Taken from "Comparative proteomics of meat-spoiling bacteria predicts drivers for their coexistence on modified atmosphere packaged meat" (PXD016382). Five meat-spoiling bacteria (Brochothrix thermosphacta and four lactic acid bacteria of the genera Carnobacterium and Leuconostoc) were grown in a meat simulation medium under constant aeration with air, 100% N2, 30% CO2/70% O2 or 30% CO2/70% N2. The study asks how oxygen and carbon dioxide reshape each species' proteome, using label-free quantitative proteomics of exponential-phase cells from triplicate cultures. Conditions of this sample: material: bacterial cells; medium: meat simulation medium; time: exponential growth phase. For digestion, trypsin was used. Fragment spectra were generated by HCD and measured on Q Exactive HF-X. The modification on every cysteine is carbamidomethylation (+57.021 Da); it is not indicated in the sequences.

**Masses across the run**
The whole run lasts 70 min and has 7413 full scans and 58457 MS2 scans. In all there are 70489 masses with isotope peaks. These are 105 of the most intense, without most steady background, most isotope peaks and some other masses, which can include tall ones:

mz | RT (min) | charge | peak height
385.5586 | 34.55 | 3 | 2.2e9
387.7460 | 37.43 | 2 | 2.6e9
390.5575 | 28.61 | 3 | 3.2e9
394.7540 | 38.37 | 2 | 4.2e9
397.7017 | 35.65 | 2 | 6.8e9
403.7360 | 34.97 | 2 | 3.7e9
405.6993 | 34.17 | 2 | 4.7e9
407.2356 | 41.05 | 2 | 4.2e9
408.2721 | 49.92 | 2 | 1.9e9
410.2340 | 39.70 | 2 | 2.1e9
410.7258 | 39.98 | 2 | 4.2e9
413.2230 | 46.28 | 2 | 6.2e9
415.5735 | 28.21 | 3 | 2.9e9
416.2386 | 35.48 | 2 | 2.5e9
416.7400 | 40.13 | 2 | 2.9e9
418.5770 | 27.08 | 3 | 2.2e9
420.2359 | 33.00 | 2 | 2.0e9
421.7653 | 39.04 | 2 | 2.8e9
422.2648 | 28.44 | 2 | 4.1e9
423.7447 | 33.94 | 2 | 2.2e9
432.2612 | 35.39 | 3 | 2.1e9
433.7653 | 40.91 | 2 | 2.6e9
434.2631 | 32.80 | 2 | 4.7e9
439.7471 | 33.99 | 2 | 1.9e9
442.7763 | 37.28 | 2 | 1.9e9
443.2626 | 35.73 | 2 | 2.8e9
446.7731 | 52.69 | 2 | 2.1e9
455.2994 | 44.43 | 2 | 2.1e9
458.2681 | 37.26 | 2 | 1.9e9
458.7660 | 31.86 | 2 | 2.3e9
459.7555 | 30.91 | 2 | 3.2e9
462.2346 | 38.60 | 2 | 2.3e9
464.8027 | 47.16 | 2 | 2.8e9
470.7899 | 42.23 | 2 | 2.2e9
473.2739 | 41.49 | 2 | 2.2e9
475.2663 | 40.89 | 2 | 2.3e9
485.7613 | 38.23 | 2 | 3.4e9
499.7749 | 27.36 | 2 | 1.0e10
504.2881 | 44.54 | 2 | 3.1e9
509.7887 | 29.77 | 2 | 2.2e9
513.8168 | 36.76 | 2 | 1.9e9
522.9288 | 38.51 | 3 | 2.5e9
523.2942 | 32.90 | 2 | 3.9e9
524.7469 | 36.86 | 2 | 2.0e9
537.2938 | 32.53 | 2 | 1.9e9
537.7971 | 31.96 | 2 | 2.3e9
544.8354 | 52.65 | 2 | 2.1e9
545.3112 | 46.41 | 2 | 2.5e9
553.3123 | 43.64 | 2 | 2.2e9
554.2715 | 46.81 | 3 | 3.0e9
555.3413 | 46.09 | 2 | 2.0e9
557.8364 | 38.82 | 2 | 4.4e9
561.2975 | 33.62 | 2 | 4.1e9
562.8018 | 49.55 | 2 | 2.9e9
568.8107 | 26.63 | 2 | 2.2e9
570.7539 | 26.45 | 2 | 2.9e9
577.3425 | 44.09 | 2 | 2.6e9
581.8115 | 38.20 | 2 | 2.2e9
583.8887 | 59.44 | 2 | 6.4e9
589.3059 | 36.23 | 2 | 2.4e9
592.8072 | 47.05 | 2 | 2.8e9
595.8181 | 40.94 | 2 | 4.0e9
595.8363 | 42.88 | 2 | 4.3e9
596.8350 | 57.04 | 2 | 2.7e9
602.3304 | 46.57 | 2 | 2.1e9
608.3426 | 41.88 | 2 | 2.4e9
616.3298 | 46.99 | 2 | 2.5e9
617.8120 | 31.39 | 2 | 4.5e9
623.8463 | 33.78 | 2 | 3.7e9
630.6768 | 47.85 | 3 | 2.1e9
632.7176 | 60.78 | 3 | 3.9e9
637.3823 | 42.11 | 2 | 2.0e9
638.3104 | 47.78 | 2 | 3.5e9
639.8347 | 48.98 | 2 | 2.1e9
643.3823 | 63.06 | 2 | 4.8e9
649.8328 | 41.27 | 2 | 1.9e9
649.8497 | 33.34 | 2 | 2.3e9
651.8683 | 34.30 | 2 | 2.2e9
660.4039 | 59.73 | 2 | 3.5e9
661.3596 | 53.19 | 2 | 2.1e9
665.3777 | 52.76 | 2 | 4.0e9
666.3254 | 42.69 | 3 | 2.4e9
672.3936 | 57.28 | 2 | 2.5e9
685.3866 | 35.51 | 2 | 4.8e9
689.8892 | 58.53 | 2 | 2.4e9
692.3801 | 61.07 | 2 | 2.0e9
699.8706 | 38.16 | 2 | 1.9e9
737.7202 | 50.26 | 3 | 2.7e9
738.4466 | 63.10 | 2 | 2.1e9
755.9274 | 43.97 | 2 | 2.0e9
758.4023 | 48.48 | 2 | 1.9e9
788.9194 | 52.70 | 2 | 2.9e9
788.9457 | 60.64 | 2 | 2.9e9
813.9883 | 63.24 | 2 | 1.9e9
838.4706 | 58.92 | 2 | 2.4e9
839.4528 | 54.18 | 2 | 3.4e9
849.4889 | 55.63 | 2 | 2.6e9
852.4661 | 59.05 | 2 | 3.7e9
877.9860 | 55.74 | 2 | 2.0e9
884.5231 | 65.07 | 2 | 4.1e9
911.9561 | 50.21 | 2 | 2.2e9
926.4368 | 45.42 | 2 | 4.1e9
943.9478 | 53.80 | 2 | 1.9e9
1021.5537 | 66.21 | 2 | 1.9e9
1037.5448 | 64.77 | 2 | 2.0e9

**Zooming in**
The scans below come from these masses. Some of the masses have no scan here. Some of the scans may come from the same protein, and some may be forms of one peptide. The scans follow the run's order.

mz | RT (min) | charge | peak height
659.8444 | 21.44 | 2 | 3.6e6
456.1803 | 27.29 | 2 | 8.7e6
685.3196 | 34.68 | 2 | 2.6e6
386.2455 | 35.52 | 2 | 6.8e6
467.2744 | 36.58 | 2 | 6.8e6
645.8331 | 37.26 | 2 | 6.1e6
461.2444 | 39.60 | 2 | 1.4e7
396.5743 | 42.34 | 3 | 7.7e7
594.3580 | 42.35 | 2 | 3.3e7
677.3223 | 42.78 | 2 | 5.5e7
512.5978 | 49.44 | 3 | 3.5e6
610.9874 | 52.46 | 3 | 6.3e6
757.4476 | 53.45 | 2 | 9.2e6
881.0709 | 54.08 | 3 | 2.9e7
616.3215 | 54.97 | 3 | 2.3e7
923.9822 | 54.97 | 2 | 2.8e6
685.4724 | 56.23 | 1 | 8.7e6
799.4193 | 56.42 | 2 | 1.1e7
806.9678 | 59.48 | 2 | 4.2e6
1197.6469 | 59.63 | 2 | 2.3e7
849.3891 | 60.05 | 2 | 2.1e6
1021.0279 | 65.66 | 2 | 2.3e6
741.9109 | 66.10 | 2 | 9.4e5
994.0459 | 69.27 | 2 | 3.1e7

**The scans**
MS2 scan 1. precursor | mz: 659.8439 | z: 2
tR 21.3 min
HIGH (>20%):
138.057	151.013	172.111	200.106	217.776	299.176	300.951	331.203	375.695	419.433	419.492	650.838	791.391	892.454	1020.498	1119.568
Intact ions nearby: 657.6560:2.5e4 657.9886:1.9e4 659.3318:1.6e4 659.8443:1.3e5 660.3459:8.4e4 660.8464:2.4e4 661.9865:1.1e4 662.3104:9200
Peak identities: precursor-H2O++ = 650.838; b_2 = 200.106; y_9 = 892.454; b_3 = 299.176; y_10 = 1020.498; y_11 = 1119.568; y_3 = 331.203; y_8 = 791.391; a_2 = 172.111
Putative IDs:
- QAVQTSAQSSPSK (0.90)

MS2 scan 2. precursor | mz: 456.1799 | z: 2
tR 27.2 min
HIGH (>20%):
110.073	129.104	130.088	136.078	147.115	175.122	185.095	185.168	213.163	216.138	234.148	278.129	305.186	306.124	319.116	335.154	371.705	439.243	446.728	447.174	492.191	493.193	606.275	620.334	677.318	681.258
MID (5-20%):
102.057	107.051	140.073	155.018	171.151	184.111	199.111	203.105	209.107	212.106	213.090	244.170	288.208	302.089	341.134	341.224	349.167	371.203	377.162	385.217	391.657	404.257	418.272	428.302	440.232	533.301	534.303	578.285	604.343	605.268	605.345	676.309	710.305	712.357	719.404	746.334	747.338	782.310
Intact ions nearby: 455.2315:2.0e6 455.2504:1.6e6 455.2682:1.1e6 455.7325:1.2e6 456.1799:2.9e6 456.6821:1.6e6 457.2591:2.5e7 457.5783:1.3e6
Peak identities: no ion series assigned
Putative IDs: unknown

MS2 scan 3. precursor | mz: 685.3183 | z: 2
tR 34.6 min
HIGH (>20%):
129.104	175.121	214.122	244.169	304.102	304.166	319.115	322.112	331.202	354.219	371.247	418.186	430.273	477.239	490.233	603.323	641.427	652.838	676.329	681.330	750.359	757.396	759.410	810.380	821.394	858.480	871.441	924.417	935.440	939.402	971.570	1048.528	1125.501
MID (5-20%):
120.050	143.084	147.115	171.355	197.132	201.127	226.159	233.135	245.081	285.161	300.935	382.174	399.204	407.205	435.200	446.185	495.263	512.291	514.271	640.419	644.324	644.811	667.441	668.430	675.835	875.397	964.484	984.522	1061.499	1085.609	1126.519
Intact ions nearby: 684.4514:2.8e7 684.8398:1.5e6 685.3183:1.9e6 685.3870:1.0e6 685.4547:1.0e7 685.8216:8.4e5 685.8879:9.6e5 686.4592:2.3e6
Peak identities: y_8 = 935.440; y_1 = 175.121; b_3 = 322.112; y_7 = 821.394; y_9 = 1048.528; y_4 = 490.233; y_8-CH4SO = 871.441; y_5 = 603.323; y_6 = 750.359; y_2 = 304.166; y_7-CH4SO = 757.396; b_3-H2O = 304.102; y_9-CH4SO = 984.522; a_4 = 407.205; b_4 = 435.200
Putative IDs:
- SSM[Oxidation]INAM[Oxidation]LGEER (0.99)
Likely co-fragmented peptide: AAAANIVPNTTGAAK, charge 2, m/z 685.39; its peaks: b_2 = 143.084; y_1 = 147.115; b_3 = 214.122; b_4 = 285.161; b_5 = 399.204; b_6 = 512.291; y_8 = 759.410; y_9 = 858.480; y_10 = 971.570; y_11 = 1085.609

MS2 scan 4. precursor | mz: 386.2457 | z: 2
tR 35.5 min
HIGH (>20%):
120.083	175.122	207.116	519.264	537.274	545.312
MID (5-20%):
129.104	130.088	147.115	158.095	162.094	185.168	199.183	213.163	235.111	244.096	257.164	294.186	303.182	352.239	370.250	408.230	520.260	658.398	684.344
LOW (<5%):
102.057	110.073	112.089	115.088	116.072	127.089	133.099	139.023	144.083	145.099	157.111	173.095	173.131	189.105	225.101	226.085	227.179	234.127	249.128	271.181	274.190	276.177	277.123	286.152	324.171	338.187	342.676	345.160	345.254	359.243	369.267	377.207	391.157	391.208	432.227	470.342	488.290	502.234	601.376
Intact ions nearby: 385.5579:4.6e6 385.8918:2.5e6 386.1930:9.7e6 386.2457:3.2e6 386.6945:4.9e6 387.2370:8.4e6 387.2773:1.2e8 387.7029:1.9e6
Peak identities: y_1 = 175.122; y_5 = 545.312; a_2 = 199.183; y_6 = 658.398; y_1-NH3 = 158.095; b_2 = 227.179; y_2-NH3 = 271.181; y_3 = 359.243; imm(R-NH3) = 112.089; y_1-H2O = 157.111
Putative IDs:
- IIADAIR (0.80)
- another sequence or form (0.20)

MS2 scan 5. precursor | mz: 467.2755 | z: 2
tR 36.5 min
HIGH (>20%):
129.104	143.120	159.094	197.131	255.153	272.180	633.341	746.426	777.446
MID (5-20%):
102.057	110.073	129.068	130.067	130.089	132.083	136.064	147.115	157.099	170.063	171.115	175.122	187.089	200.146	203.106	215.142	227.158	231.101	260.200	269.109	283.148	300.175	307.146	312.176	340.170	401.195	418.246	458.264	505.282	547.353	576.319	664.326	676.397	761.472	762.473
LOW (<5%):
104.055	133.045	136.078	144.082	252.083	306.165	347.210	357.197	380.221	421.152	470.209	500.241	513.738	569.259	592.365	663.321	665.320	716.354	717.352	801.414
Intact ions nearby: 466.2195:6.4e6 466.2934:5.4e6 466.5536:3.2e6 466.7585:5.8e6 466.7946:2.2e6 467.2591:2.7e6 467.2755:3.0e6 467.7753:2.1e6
Peak identities: a_2 = 129.104; y_7 = 777.446; y_5 = 547.353; y_1 = 147.115; b_2 = 157.099; y_6 = 676.397; y_1-NH3 = 130.089; imm(E) = 102.057; precursor-H2O++ = 458.264; y_2 = 260.200; y_7-H2O++ = 380.221
Putative IDs:
- GVTESSIIK (0.99)
Likely co-fragmented peptide: WLGASATAR, charge 2, m/z 466.76; its peaks: y_1 = 175.122; b_2 = 300.175; y_3 = 347.210; b_3 = 357.197; y_4 = 418.246; y_5 = 505.282; y_6 = 576.319; y_7 = 633.341; y_8 = 746.426

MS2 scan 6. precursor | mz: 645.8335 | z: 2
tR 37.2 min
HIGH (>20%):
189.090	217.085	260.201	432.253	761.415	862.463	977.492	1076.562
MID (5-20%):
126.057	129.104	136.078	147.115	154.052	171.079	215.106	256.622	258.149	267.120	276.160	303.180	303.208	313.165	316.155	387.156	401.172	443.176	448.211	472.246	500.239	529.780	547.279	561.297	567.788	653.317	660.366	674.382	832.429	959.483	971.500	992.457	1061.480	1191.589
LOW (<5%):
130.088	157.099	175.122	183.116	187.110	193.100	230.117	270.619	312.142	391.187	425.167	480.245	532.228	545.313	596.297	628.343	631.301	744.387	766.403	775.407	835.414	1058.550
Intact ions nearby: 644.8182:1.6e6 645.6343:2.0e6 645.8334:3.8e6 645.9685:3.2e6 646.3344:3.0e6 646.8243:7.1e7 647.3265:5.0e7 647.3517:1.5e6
Peak identities: no ion series assigned
Putative IDs: no confident match

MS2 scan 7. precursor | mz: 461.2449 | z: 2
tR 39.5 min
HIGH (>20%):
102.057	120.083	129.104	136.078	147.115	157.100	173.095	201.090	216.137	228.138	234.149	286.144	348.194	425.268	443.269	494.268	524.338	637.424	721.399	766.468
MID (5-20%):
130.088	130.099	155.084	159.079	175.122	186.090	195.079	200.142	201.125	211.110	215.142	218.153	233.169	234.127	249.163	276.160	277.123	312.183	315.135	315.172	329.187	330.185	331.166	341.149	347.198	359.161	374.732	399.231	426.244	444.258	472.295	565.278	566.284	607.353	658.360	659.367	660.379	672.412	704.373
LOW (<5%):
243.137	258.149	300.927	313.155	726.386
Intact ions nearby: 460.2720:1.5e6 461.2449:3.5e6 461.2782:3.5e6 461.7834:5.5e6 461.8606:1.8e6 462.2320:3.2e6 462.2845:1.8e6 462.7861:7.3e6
Peak identities: y_1-H2O = 129.104; a_2 = 173.095; y_6 = 721.399; y_1 = 147.115; imm(F) = 120.083; b_2 = 201.090; y_4 = 494.268; imm(E) = 102.057; y_2 = 218.153; y_5 = 607.353; y_2-H2O = 200.142; y_3 = 347.198; b_3 = 315.135; y_1-NH3 = 130.088; y_2-NH3 = 201.125; y_3-H2O = 329.187; y_6-NH3 = 704.373
Putative IDs:
- AENLFEAK (0.99)

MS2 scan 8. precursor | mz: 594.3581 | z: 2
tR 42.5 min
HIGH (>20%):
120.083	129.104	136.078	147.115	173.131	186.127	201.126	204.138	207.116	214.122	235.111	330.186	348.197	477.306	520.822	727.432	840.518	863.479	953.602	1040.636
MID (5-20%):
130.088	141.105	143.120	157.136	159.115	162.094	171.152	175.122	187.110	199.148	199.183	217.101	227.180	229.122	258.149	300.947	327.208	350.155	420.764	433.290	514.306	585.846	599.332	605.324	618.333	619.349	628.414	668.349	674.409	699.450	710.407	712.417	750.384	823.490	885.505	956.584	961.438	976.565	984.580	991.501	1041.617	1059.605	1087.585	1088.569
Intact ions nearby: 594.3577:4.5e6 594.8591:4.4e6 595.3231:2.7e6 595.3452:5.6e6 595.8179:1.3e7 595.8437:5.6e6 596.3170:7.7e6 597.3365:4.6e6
Peak identities: y_7 = 727.432; imm(F) = 120.083; y_8 = 840.518; b_3-H2O = 330.186; y_2-H2O = 186.127; b_2 = 235.111; y_10++ = 520.822; a_2 = 207.116; y_9++ = 477.306; y_9 = 953.602; y_2 = 204.138; internal SL = 201.126; y_1-H2O = 129.104; y_10 = 1040.636; internal SL-CO = 173.131; y_1 = 147.115; b_3 = 348.197; internal LI-CO = 199.183; a_9 = 956.584; y_5 = 514.306; y_1-NH3 = 130.088; y_8++ = 420.764; b_2-H2O = 217.101; b_9 = 984.580; b_6 = 674.409; y_7-NH3 = 710.407; internal LI = 227.180; y_2-NH3 = 187.110; b_8 = 885.505; precursor-NH3++ = 585.846; y_8-NH3 = 823.490
Putative IDs:
- FSLIGRPNVGK (0.85)
- FSIIGRPNVGK (0.15)
Likely co-fragmented peptide: NVIIMSSQVAK, charge 2, m/z 595.35; its peaks: b_2 = 214.122; b_3 = 327.208; y_6 = 619.349; y_8 = 863.479; y_9 = 976.565

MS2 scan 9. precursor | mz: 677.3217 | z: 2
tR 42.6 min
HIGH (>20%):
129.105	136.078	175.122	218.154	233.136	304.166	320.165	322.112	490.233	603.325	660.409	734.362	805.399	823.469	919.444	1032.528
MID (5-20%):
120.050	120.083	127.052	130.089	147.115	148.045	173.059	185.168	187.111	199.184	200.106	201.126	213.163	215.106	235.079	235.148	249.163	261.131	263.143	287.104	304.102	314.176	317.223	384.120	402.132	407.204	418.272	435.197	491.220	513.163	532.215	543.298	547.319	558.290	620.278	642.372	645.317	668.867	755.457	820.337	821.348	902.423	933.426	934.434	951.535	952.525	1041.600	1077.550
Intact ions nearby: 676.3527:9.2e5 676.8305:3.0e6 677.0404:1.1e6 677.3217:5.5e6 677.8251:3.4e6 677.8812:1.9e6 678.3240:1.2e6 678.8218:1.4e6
Compared with scan 3, this peptide measures about 15.99 Da lighter. The peaks in common include that scan's b_3, b_4, y_1, y_2 and y_4. Moved by the same mass: scan 3's y_6 to 734.362, y_7 to 805.399, y_8 to 919.444, y_9 to 1032.528.
Peak identities: y_8 = 919.444; y_6 = 734.362; b_3 = 322.112; y_9 = 1032.528; y_7 = 805.399; y_4 = 490.233; y_2 = 304.166; y_1 = 175.122; b_3-H2O = 304.102; precursor-CH4SO++ = 645.317; y_8-NH3 = 902.423; a_4 = 407.204; b_6 = 620.278; b_4 = 435.197; b_5-NH3 = 532.215
Putative IDs:
- SSM[Oxidation]INAMLGEER (0.99)

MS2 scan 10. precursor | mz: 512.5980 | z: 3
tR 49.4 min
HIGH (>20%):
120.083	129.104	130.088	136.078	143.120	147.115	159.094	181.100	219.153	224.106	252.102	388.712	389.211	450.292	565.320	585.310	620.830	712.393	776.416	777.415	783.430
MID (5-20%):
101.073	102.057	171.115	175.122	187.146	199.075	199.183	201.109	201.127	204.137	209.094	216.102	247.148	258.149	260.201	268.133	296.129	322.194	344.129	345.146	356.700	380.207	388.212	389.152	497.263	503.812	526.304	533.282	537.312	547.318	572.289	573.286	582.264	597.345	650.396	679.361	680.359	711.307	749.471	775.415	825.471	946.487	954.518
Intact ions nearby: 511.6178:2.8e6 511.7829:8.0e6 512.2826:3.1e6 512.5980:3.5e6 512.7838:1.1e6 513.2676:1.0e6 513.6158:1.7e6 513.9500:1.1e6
Peak identities: imm(Y) = 136.078; y_1-H2O = 129.104; y_1 = 147.115; y_1-NH3 = 130.088; imm(W) = 159.094; y_6 = 783.430; a_1 = 101.073; y_5 = 597.345; b_5-H2O = 572.289; imm(E) = 102.057; y_4 = 526.304; y_7 = 946.487; b_3-NH3 = 389.152; y_2 = 260.201
Putative IDs:
- QNYALYWAHEIK (0.90)

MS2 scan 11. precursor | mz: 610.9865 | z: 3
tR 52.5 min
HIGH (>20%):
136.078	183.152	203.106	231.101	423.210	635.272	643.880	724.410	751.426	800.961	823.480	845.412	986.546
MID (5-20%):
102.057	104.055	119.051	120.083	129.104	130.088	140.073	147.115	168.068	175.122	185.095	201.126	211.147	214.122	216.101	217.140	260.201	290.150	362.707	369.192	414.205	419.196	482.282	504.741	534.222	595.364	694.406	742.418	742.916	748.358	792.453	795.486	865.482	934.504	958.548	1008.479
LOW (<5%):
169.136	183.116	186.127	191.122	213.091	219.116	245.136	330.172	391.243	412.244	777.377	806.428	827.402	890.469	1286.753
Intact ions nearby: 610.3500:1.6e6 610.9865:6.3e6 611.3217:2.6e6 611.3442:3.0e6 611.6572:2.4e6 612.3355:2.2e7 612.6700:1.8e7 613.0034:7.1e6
Peak identities: imm(Y) = 136.078; y_7 = 845.412; b_7 = 823.480; b_6 = 724.410; y_5 = 635.272; y_7++ = 423.210; b_8 = 986.546; internal PL-CO = 183.152; y_6 = 748.358; y_1 = 175.122; a_7 = 795.486; internal PL = 211.147; a_8 = 958.548; y_3 = 419.196; y_7-H2O++ = 414.205; y_4 = 534.222; b_5 = 595.364; internal PD-CO = 185.095; y_8 = 1008.479; imm(E) = 102.057; b_6++ = 362.707; y_8++ = 504.741; b_4 = 482.282; y_2 = 290.150; b_3 = 369.192; internal LTD = 330.172; b_7++ = 412.244; internal PD = 213.091; y_7-H2O = 827.402
Putative IDs:
- RPDLLEVYPLTDEDR (0.99)

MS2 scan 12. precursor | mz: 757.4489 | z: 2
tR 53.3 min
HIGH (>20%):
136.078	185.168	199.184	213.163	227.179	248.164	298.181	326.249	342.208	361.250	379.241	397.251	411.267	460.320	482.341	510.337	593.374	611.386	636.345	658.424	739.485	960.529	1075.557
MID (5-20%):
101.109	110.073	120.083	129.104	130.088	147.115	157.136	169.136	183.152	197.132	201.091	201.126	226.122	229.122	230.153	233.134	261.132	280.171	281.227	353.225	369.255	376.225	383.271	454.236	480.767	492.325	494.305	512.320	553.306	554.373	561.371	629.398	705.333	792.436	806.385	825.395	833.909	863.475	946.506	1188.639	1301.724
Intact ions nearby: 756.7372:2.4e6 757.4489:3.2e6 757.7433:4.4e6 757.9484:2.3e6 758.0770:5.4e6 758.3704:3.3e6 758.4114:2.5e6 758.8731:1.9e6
Peak identities: b_2 = 213.163; y_9 = 960.529; y_5 = 636.345; b_3 = 326.249; a_2 = 185.168; internal LLD = 342.208; imm(Y) = 136.078; y_10 = 1075.557; internal PAG = 226.122; y_1 = 147.115; y_9++ = 480.767; y_11 = 1188.639; y_1-H2O = 129.104; y_7 = 792.436; y_12 = 1301.724; y_8 = 863.475; y_1-NH3 = 130.088; imm(K) = 101.109; y_3 = 376.225
Putative IDs:
- VILLDPAGVPYTQK (0.95)

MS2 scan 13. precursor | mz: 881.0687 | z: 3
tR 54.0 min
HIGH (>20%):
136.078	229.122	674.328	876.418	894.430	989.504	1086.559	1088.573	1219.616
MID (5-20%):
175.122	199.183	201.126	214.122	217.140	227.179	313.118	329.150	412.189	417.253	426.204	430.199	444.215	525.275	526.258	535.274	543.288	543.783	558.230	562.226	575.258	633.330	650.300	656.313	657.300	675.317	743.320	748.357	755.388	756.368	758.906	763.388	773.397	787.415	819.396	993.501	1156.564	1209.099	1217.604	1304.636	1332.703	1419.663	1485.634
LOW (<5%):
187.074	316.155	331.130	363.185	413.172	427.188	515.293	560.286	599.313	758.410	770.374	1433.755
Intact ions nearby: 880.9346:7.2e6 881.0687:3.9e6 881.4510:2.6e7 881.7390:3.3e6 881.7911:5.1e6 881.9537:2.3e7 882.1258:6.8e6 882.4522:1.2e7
Peak identities: y_8-H2O = 876.418; y_8 = 894.430; imm(Y) = 136.078; y_6 = 650.300; y_7 = 763.388; y_9 = 993.501; b_8++ = 426.204; y_1 = 175.122; y_5 = 535.274; b_13 = 1485.634; b_13++ = 743.320; y_10 = 1156.564; b_2 = 187.074; y_3 = 363.185
Putative IDs:
- DAIDTPHTFDDQEYVMIDTAGMR (0.90)
Likely co-fragmented peptide: VNDTLMVIGADTDIER, charge 2, m/z 881.45; its peaks: b_2 = 214.122; b_3 = 329.150; y_3 = 417.253; b_4 = 430.199; b_5 = 543.288; y_5 = 633.330; b_6 = 674.328; y_6 = 748.357; b_7 = 773.397; y_7 = 819.396; y_9 = 989.504; y_10 = 1088.573; y_11 = 1219.616; y_12 = 1332.703; y_13 = 1433.755

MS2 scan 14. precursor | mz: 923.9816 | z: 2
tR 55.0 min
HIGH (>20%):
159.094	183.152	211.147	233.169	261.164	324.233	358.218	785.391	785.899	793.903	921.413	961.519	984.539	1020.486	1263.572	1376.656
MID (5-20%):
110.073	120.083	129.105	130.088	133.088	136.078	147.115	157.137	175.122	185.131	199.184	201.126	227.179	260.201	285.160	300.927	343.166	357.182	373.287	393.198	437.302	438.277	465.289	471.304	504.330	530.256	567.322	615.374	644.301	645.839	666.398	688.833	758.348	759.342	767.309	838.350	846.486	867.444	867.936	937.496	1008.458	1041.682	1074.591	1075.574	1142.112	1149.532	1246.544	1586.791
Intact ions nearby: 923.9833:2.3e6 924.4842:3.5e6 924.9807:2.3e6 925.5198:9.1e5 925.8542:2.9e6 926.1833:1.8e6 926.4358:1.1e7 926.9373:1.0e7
Peak identities: y_13++ = 793.903; internal PI = 211.147; internal PI-CO = 183.152; y_10 = 1263.572; y_7 = 921.413; a_2 = 233.169; y_13-NH3++ isotope = 785.899; y_11 = 1376.656; b_2 = 261.164; b_3 = 358.218; y_13-NH3++ = 785.391; y_8 = 1020.486; internal PII = 324.233; imm(F) = 120.083; y_11++ = 688.833; y_9 = 1149.532; y_13 = 1586.791; internal PIINE = 567.322; y_3 = 393.198; y_6 = 758.348; b_4 = 471.304; y_5 = 644.301; internal II-CO = 199.184; y_4 = 530.256; y_1 = 175.122; internal PIIN = 438.277; y_14++ = 867.444; imm(H) = 110.073; internal INE = 357.182; internal II = 227.179; internal NEV = 343.166; imm(Y) = 136.078; y_10-NH3 = 1246.544
Putative IDs:
- LFPIINEVYNNHSMR (0.99)

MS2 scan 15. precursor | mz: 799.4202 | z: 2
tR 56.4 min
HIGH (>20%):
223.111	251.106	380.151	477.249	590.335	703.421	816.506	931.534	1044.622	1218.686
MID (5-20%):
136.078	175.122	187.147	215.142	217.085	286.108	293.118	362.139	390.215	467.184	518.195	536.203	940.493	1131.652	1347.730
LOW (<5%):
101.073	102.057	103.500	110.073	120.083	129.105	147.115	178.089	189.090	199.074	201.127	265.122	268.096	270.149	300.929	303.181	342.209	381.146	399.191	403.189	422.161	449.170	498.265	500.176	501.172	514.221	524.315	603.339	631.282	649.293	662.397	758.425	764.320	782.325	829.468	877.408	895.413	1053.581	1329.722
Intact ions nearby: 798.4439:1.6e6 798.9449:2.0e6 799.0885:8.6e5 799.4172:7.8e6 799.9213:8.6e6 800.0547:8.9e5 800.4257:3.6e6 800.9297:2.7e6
Peak identities: a_2 = 223.111; y_8 = 931.534; b_2 = 251.106; y_4 = 477.249; y_5 = 590.335; y_6 = 703.421; y_11 = 1218.686; y_7 = 816.506; b_3 = 380.151; y_9 = 1044.622; y_10 = 1131.652; y_3 = 390.215; y_12 = 1347.730; imm(Y) = 136.078; y_1 = 175.122; internal YE = 293.118; b_5-H2O = 536.203; b_4 = 467.184; internal ES = 217.085; b_3-H2O = 362.139; imm(E) = 102.057; internal ES-H2O = 199.074; y_2 = 303.181; b_4-H2O = 449.170; b_6-H2O = 649.293; y_12-H2O = 1329.722; internal SI = 201.127; internal SSID = 403.189; b_7 = 782.325; b_7-H2O = 764.320; internal ES-CO = 189.090; b_8-H2O = 877.408; b_8 = 895.413; internal IDL = 342.209; imm(Q) = 101.073; internal YE-CO = 265.122
Putative IDs:
- SYESSIDLLLSSQR (0.99)

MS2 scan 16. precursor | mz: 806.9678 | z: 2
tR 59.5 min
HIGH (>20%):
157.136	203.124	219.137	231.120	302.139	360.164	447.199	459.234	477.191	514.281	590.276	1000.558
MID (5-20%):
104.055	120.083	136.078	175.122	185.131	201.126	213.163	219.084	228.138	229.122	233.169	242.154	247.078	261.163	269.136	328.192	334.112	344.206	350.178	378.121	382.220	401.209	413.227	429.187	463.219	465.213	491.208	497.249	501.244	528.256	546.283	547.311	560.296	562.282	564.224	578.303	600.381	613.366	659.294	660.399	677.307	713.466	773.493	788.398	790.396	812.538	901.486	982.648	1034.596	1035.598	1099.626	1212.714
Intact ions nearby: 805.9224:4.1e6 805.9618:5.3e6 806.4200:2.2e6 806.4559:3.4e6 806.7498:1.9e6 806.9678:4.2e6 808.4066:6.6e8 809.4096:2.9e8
Peak identities: y_9 = 1000.558; b_3 = 302.139; y_10 = 1099.626; b_4 = 401.209; y_8 = 901.486; y_7 = 788.398; y_11 = 1212.714; b_6 = 613.366; y_1 = 175.122
Putative IDs:
- SDVVLVVINAEEGIR (0.90)

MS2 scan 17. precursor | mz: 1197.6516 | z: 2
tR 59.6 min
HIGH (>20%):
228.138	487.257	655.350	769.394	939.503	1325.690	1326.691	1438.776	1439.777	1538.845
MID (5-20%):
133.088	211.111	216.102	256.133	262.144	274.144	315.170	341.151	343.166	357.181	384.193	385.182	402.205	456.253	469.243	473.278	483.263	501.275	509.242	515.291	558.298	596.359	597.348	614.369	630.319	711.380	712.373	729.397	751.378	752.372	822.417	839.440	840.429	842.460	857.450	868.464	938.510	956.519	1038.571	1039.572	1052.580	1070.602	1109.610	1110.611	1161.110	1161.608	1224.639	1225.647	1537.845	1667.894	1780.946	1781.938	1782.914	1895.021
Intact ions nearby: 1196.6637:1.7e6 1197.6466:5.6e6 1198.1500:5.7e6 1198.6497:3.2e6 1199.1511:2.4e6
Peak identities: y_4 = 487.257; y_7 = 769.394; y_6 = 655.350; y_9 = 939.503; y_14 isotope = 1439.777; y_13 = 1325.690; b_2 = 228.138; y_14 = 1438.776; y_15 isotope = 1538.845; b_4-H2O = 384.193; y_8 = 868.464; b_8 = 857.450; b_5-H2O = 483.263; y_11 isotope = 1110.611; y_12 isotope = 1225.647; b_5 = 501.275; b_8-NH3 = 840.429; y_10 isotope = 1039.572; y_12 = 1224.639; b_9 = 956.519; y_11 = 1109.610; internal VLNE = 456.253; y_15 = 1537.845; internal SSV-H2O = 256.133; y_10 = 1038.571; y_7-NH3 = 752.372; b_4 = 402.205; b_3 = 315.170; b_7-NH3 = 711.380; internal SSV = 274.144; y_5 = 558.298; b_8-H2O = 839.440; b_9-H2O = 938.510; b_4-NH3 = 385.182; a_5 = 473.278; internal NEV = 343.166; b_10-NH3 = 1052.580; internal PAPQD = 509.242; y_4-H2O = 469.243; internal LNE = 357.181; internal PQD = 341.151; y_2 = 262.144; y_17 = 1780.946; y_7-H2O = 751.378; b_2-NH3 = 211.111; internal QS = 216.102
Putative IDs:
- VQSSVLNEVITDAVAVNPAPQDK (0.99)

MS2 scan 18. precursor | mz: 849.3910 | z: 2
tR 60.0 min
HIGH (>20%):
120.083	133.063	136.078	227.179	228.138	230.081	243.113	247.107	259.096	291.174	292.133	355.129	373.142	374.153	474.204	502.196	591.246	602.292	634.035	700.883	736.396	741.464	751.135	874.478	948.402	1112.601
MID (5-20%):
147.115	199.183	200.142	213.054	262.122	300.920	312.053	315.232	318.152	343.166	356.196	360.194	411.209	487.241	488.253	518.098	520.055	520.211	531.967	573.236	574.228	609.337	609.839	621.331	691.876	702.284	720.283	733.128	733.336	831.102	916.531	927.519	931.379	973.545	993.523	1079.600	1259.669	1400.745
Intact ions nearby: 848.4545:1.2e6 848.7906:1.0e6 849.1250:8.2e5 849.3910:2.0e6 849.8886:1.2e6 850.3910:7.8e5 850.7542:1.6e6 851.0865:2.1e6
Peak identities: no ion series assigned
Putative IDs: unidentified

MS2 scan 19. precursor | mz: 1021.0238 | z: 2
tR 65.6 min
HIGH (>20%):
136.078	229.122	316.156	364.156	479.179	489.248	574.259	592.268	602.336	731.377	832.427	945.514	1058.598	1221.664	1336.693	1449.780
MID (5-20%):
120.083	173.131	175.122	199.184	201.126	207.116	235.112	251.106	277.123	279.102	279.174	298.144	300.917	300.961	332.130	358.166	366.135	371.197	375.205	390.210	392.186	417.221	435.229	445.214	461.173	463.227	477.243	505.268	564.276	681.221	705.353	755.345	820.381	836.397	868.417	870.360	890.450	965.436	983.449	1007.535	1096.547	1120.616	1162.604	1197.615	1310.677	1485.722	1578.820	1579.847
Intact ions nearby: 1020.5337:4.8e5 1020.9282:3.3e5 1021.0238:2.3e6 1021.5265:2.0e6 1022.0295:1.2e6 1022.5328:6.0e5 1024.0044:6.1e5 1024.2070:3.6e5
Peak identities: y_7 = 832.427; y_8 = 945.514; y_11 = 1336.693; y_9 = 1058.598; y_10 = 1221.664; y_12 = 1449.780; b_5 = 592.268; imm(Y) = 136.078; y_6 = 731.377; y_5 = 602.336; internal SFE = 364.156; y_4 = 489.248; b_3 = 316.156; b_5-H2O = 574.259; b_2 = 229.122; y_1 = 175.122; internal FE = 277.123; y_13 = 1578.820; internal SF = 235.112; internal IDY = 392.186; b_8 = 983.449; a_2 = 201.126; imm(F) = 120.083; internal SF-CO = 207.116; b_4-H2O = 445.214; b_3-H2O = 298.144; b_7 = 820.381; a_4 = 435.229; a_5 = 564.276; internal FEI = 390.210; b_11 = 1310.677; y_3 = 375.205; internal SFEI = 477.243; b_6 = 705.353; internal DY = 279.102; internal EID = 358.166; internal DY-CO = 251.106; b_4 = 463.227; b_8-H2O = 965.436
Putative IDs:
- LDSFEIDYLITEINAER (0.99)

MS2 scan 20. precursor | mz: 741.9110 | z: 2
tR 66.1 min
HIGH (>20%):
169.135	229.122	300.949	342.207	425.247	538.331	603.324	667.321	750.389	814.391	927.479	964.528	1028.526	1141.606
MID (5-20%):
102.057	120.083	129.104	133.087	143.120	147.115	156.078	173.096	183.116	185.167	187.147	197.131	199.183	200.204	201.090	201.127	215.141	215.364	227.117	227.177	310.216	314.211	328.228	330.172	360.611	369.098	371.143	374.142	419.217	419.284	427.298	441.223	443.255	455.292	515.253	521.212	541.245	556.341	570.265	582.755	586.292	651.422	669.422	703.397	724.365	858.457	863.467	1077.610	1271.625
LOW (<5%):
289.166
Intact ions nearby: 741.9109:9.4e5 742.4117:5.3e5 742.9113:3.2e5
Peak identities: y_5 = 667.321; b_3 = 342.207; y_6 = 814.391; y_8 = 1028.526; b_2 = 229.122; y_5-CH4SO = 603.324; y_7 = 927.479; b_5-H2O = 538.331; y_6-CH4SO = 750.389; y_8-CH4SO = 964.528; y_9 = 1141.606; internal DILT = 443.255; internal ILT-H2O = 310.216; internal LT-H2O = 197.131; b_5 = 556.341; y_1 = 147.115; a_3 = 314.211; a_2 = 201.127; internal IL = 227.177; b_4 = 455.292; internal LT = 215.141; y_3 = 441.223; y_9-CH4SO = 1077.610; internal IL-CO = 199.183; internal LT-CO = 187.147; internal PEM[Oxidation] = 374.142; y_1-H2O = 129.104; y_4 = 570.265; internal ILT = 328.228; a_4 = 427.298; b_6-H2O = 651.422; internal FPEM[Oxidation] = 521.212; b_6 = 669.422; imm(F) = 120.083; imm(E) = 102.057
Putative IDs:
- IDILTLFPEM[Oxidation]FK (0.99)

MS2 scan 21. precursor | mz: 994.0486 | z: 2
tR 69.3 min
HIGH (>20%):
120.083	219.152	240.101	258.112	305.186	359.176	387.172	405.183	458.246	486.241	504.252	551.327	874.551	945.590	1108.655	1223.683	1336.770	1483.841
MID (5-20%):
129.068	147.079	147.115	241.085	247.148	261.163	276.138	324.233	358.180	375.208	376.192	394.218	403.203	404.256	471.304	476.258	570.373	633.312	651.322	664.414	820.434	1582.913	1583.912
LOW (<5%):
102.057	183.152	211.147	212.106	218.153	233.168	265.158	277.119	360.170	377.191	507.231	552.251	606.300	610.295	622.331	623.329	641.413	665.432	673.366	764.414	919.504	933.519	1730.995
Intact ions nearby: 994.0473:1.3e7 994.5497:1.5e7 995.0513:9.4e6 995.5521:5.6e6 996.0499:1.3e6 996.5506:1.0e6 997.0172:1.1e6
Peak identities: b_3-H2O = 387.172; b_2 = 258.112; b_3 = 405.183; y_8 = 874.551; imm(F) = 120.083; b_2-H2O = 240.101; y_11 = 1223.683; b_4-H2O = 486.241; y_13 = 1483.841; y_12 = 1336.770; y_9 = 945.590; y_10 = 1108.655; internal FV-CO = 219.152; y_3 = 305.186; b_4 = 504.252; y_5 = 551.327; internal FV = 247.148; y_4 = 404.256; y_6 = 664.414; b_5-H2O = 633.312; internal FLD = 376.192; internal FVF = 394.218; internal PILFV = 570.373; y_14 isotope = 1583.912; internal PILF = 471.304; a_4 = 476.258; b_5 = 651.322; internal PIL = 324.233; y_14 = 1582.913; internal QFV = 375.208; b_2-NH3 = 241.085; internal FL = 261.163; internal QF = 276.138; y_1 = 147.115; internal FL-CO = 233.168; a_1 = 102.057; a_5 = 623.329; internal PI = 211.147; b_6 = 764.414; internal PI-CO = 183.152; y_2 = 218.153; a_3 = 377.191
Putative IDs:
- EQFVFLDYAPILFVSAK (0.99)

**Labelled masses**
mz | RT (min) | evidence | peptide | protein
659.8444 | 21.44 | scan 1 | QAVQTSAQSSPSK | Zinc ribbon domain-containing protein (A0A1D2K2M3)
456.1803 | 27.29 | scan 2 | unknown | -
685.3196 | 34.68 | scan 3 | SSM[Oxidation]INAM[Oxidation]LGEER | der
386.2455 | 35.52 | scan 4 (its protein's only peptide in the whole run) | IIADAIR (uncertain) | Methyltransferase type 12 (A0A7Z8D0P6), if the peptide is right (rests on one peptide)
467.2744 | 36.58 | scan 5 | GVTESSIIK | trmD
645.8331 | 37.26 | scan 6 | unknown | -
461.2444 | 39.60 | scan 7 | AENLFEAK | trmD
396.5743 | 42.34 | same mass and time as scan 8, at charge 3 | FSLIGRPNVGK | der
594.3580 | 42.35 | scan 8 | FSLIGRPNVGK | der
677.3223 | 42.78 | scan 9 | SSM[Oxidation]INAMLGEER | der
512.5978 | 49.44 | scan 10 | QNYALYWAHEIK | histidine kinase (A0A1D2KC60)
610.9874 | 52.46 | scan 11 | RPDLLEVYPLTDEDR | trmD
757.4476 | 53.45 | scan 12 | VILLDPAGVPYTQK | trmD
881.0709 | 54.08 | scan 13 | DAIDTPHTFDDQEYVMIDTAGMR | der
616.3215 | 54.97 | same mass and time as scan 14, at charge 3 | LFPIINEVYNNHSMR | der
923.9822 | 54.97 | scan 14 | LFPIINEVYNNHSMR | der
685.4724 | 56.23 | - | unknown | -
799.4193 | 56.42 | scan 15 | SYESSIDLLLSSQR | Zinc ribbon domain-containing protein (A0A1D2K2M3)
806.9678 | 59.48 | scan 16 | SDVVLVVINAEEGIR | der
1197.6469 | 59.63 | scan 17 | VQSSVLNEVITDAVAVNPAPQDK | der
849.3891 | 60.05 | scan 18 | unknown | -
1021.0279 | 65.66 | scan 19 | LDSFEIDYLITEINAER | histidine kinase (A0A1D2KC60)
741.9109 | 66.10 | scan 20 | IDILTLFPEM[Oxidation]FK | trmD
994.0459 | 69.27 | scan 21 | EQFVFLDYAPILFVSAK | der

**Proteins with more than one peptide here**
- Scans 1 and 15: 2 peptides of Zinc ribbon domain-containing protein (CNY62_00425, A0A1D2K2M3). These scans cover residues 47-59 and 127-140 of its 309 residues.
- Scans 3, 8, 9, 13, 14, 16, 17 and 21: 7 peptides of GTPase Der (der, A0A1D2JX04). These scans cover residues 178-200, 212-234, 258-272, 315-331 and 339-376 of its 436 residues.
- Scans 5, 7, 11, 12 and 20: 5 peptides of tRNA (guanine-N(1)-)-methyltransferase (trmD, A0A1D2LVN2). These scans cover residues 3-23, 83-96, 219-233 and 238-245 of its 249 residues.
- Scans 10 and 19: 2 peptides of histidine kinase (BTBSAS_10289, A0A1D2KC60). These scans cover residues 123-134 and 179-195 of its 348 residues.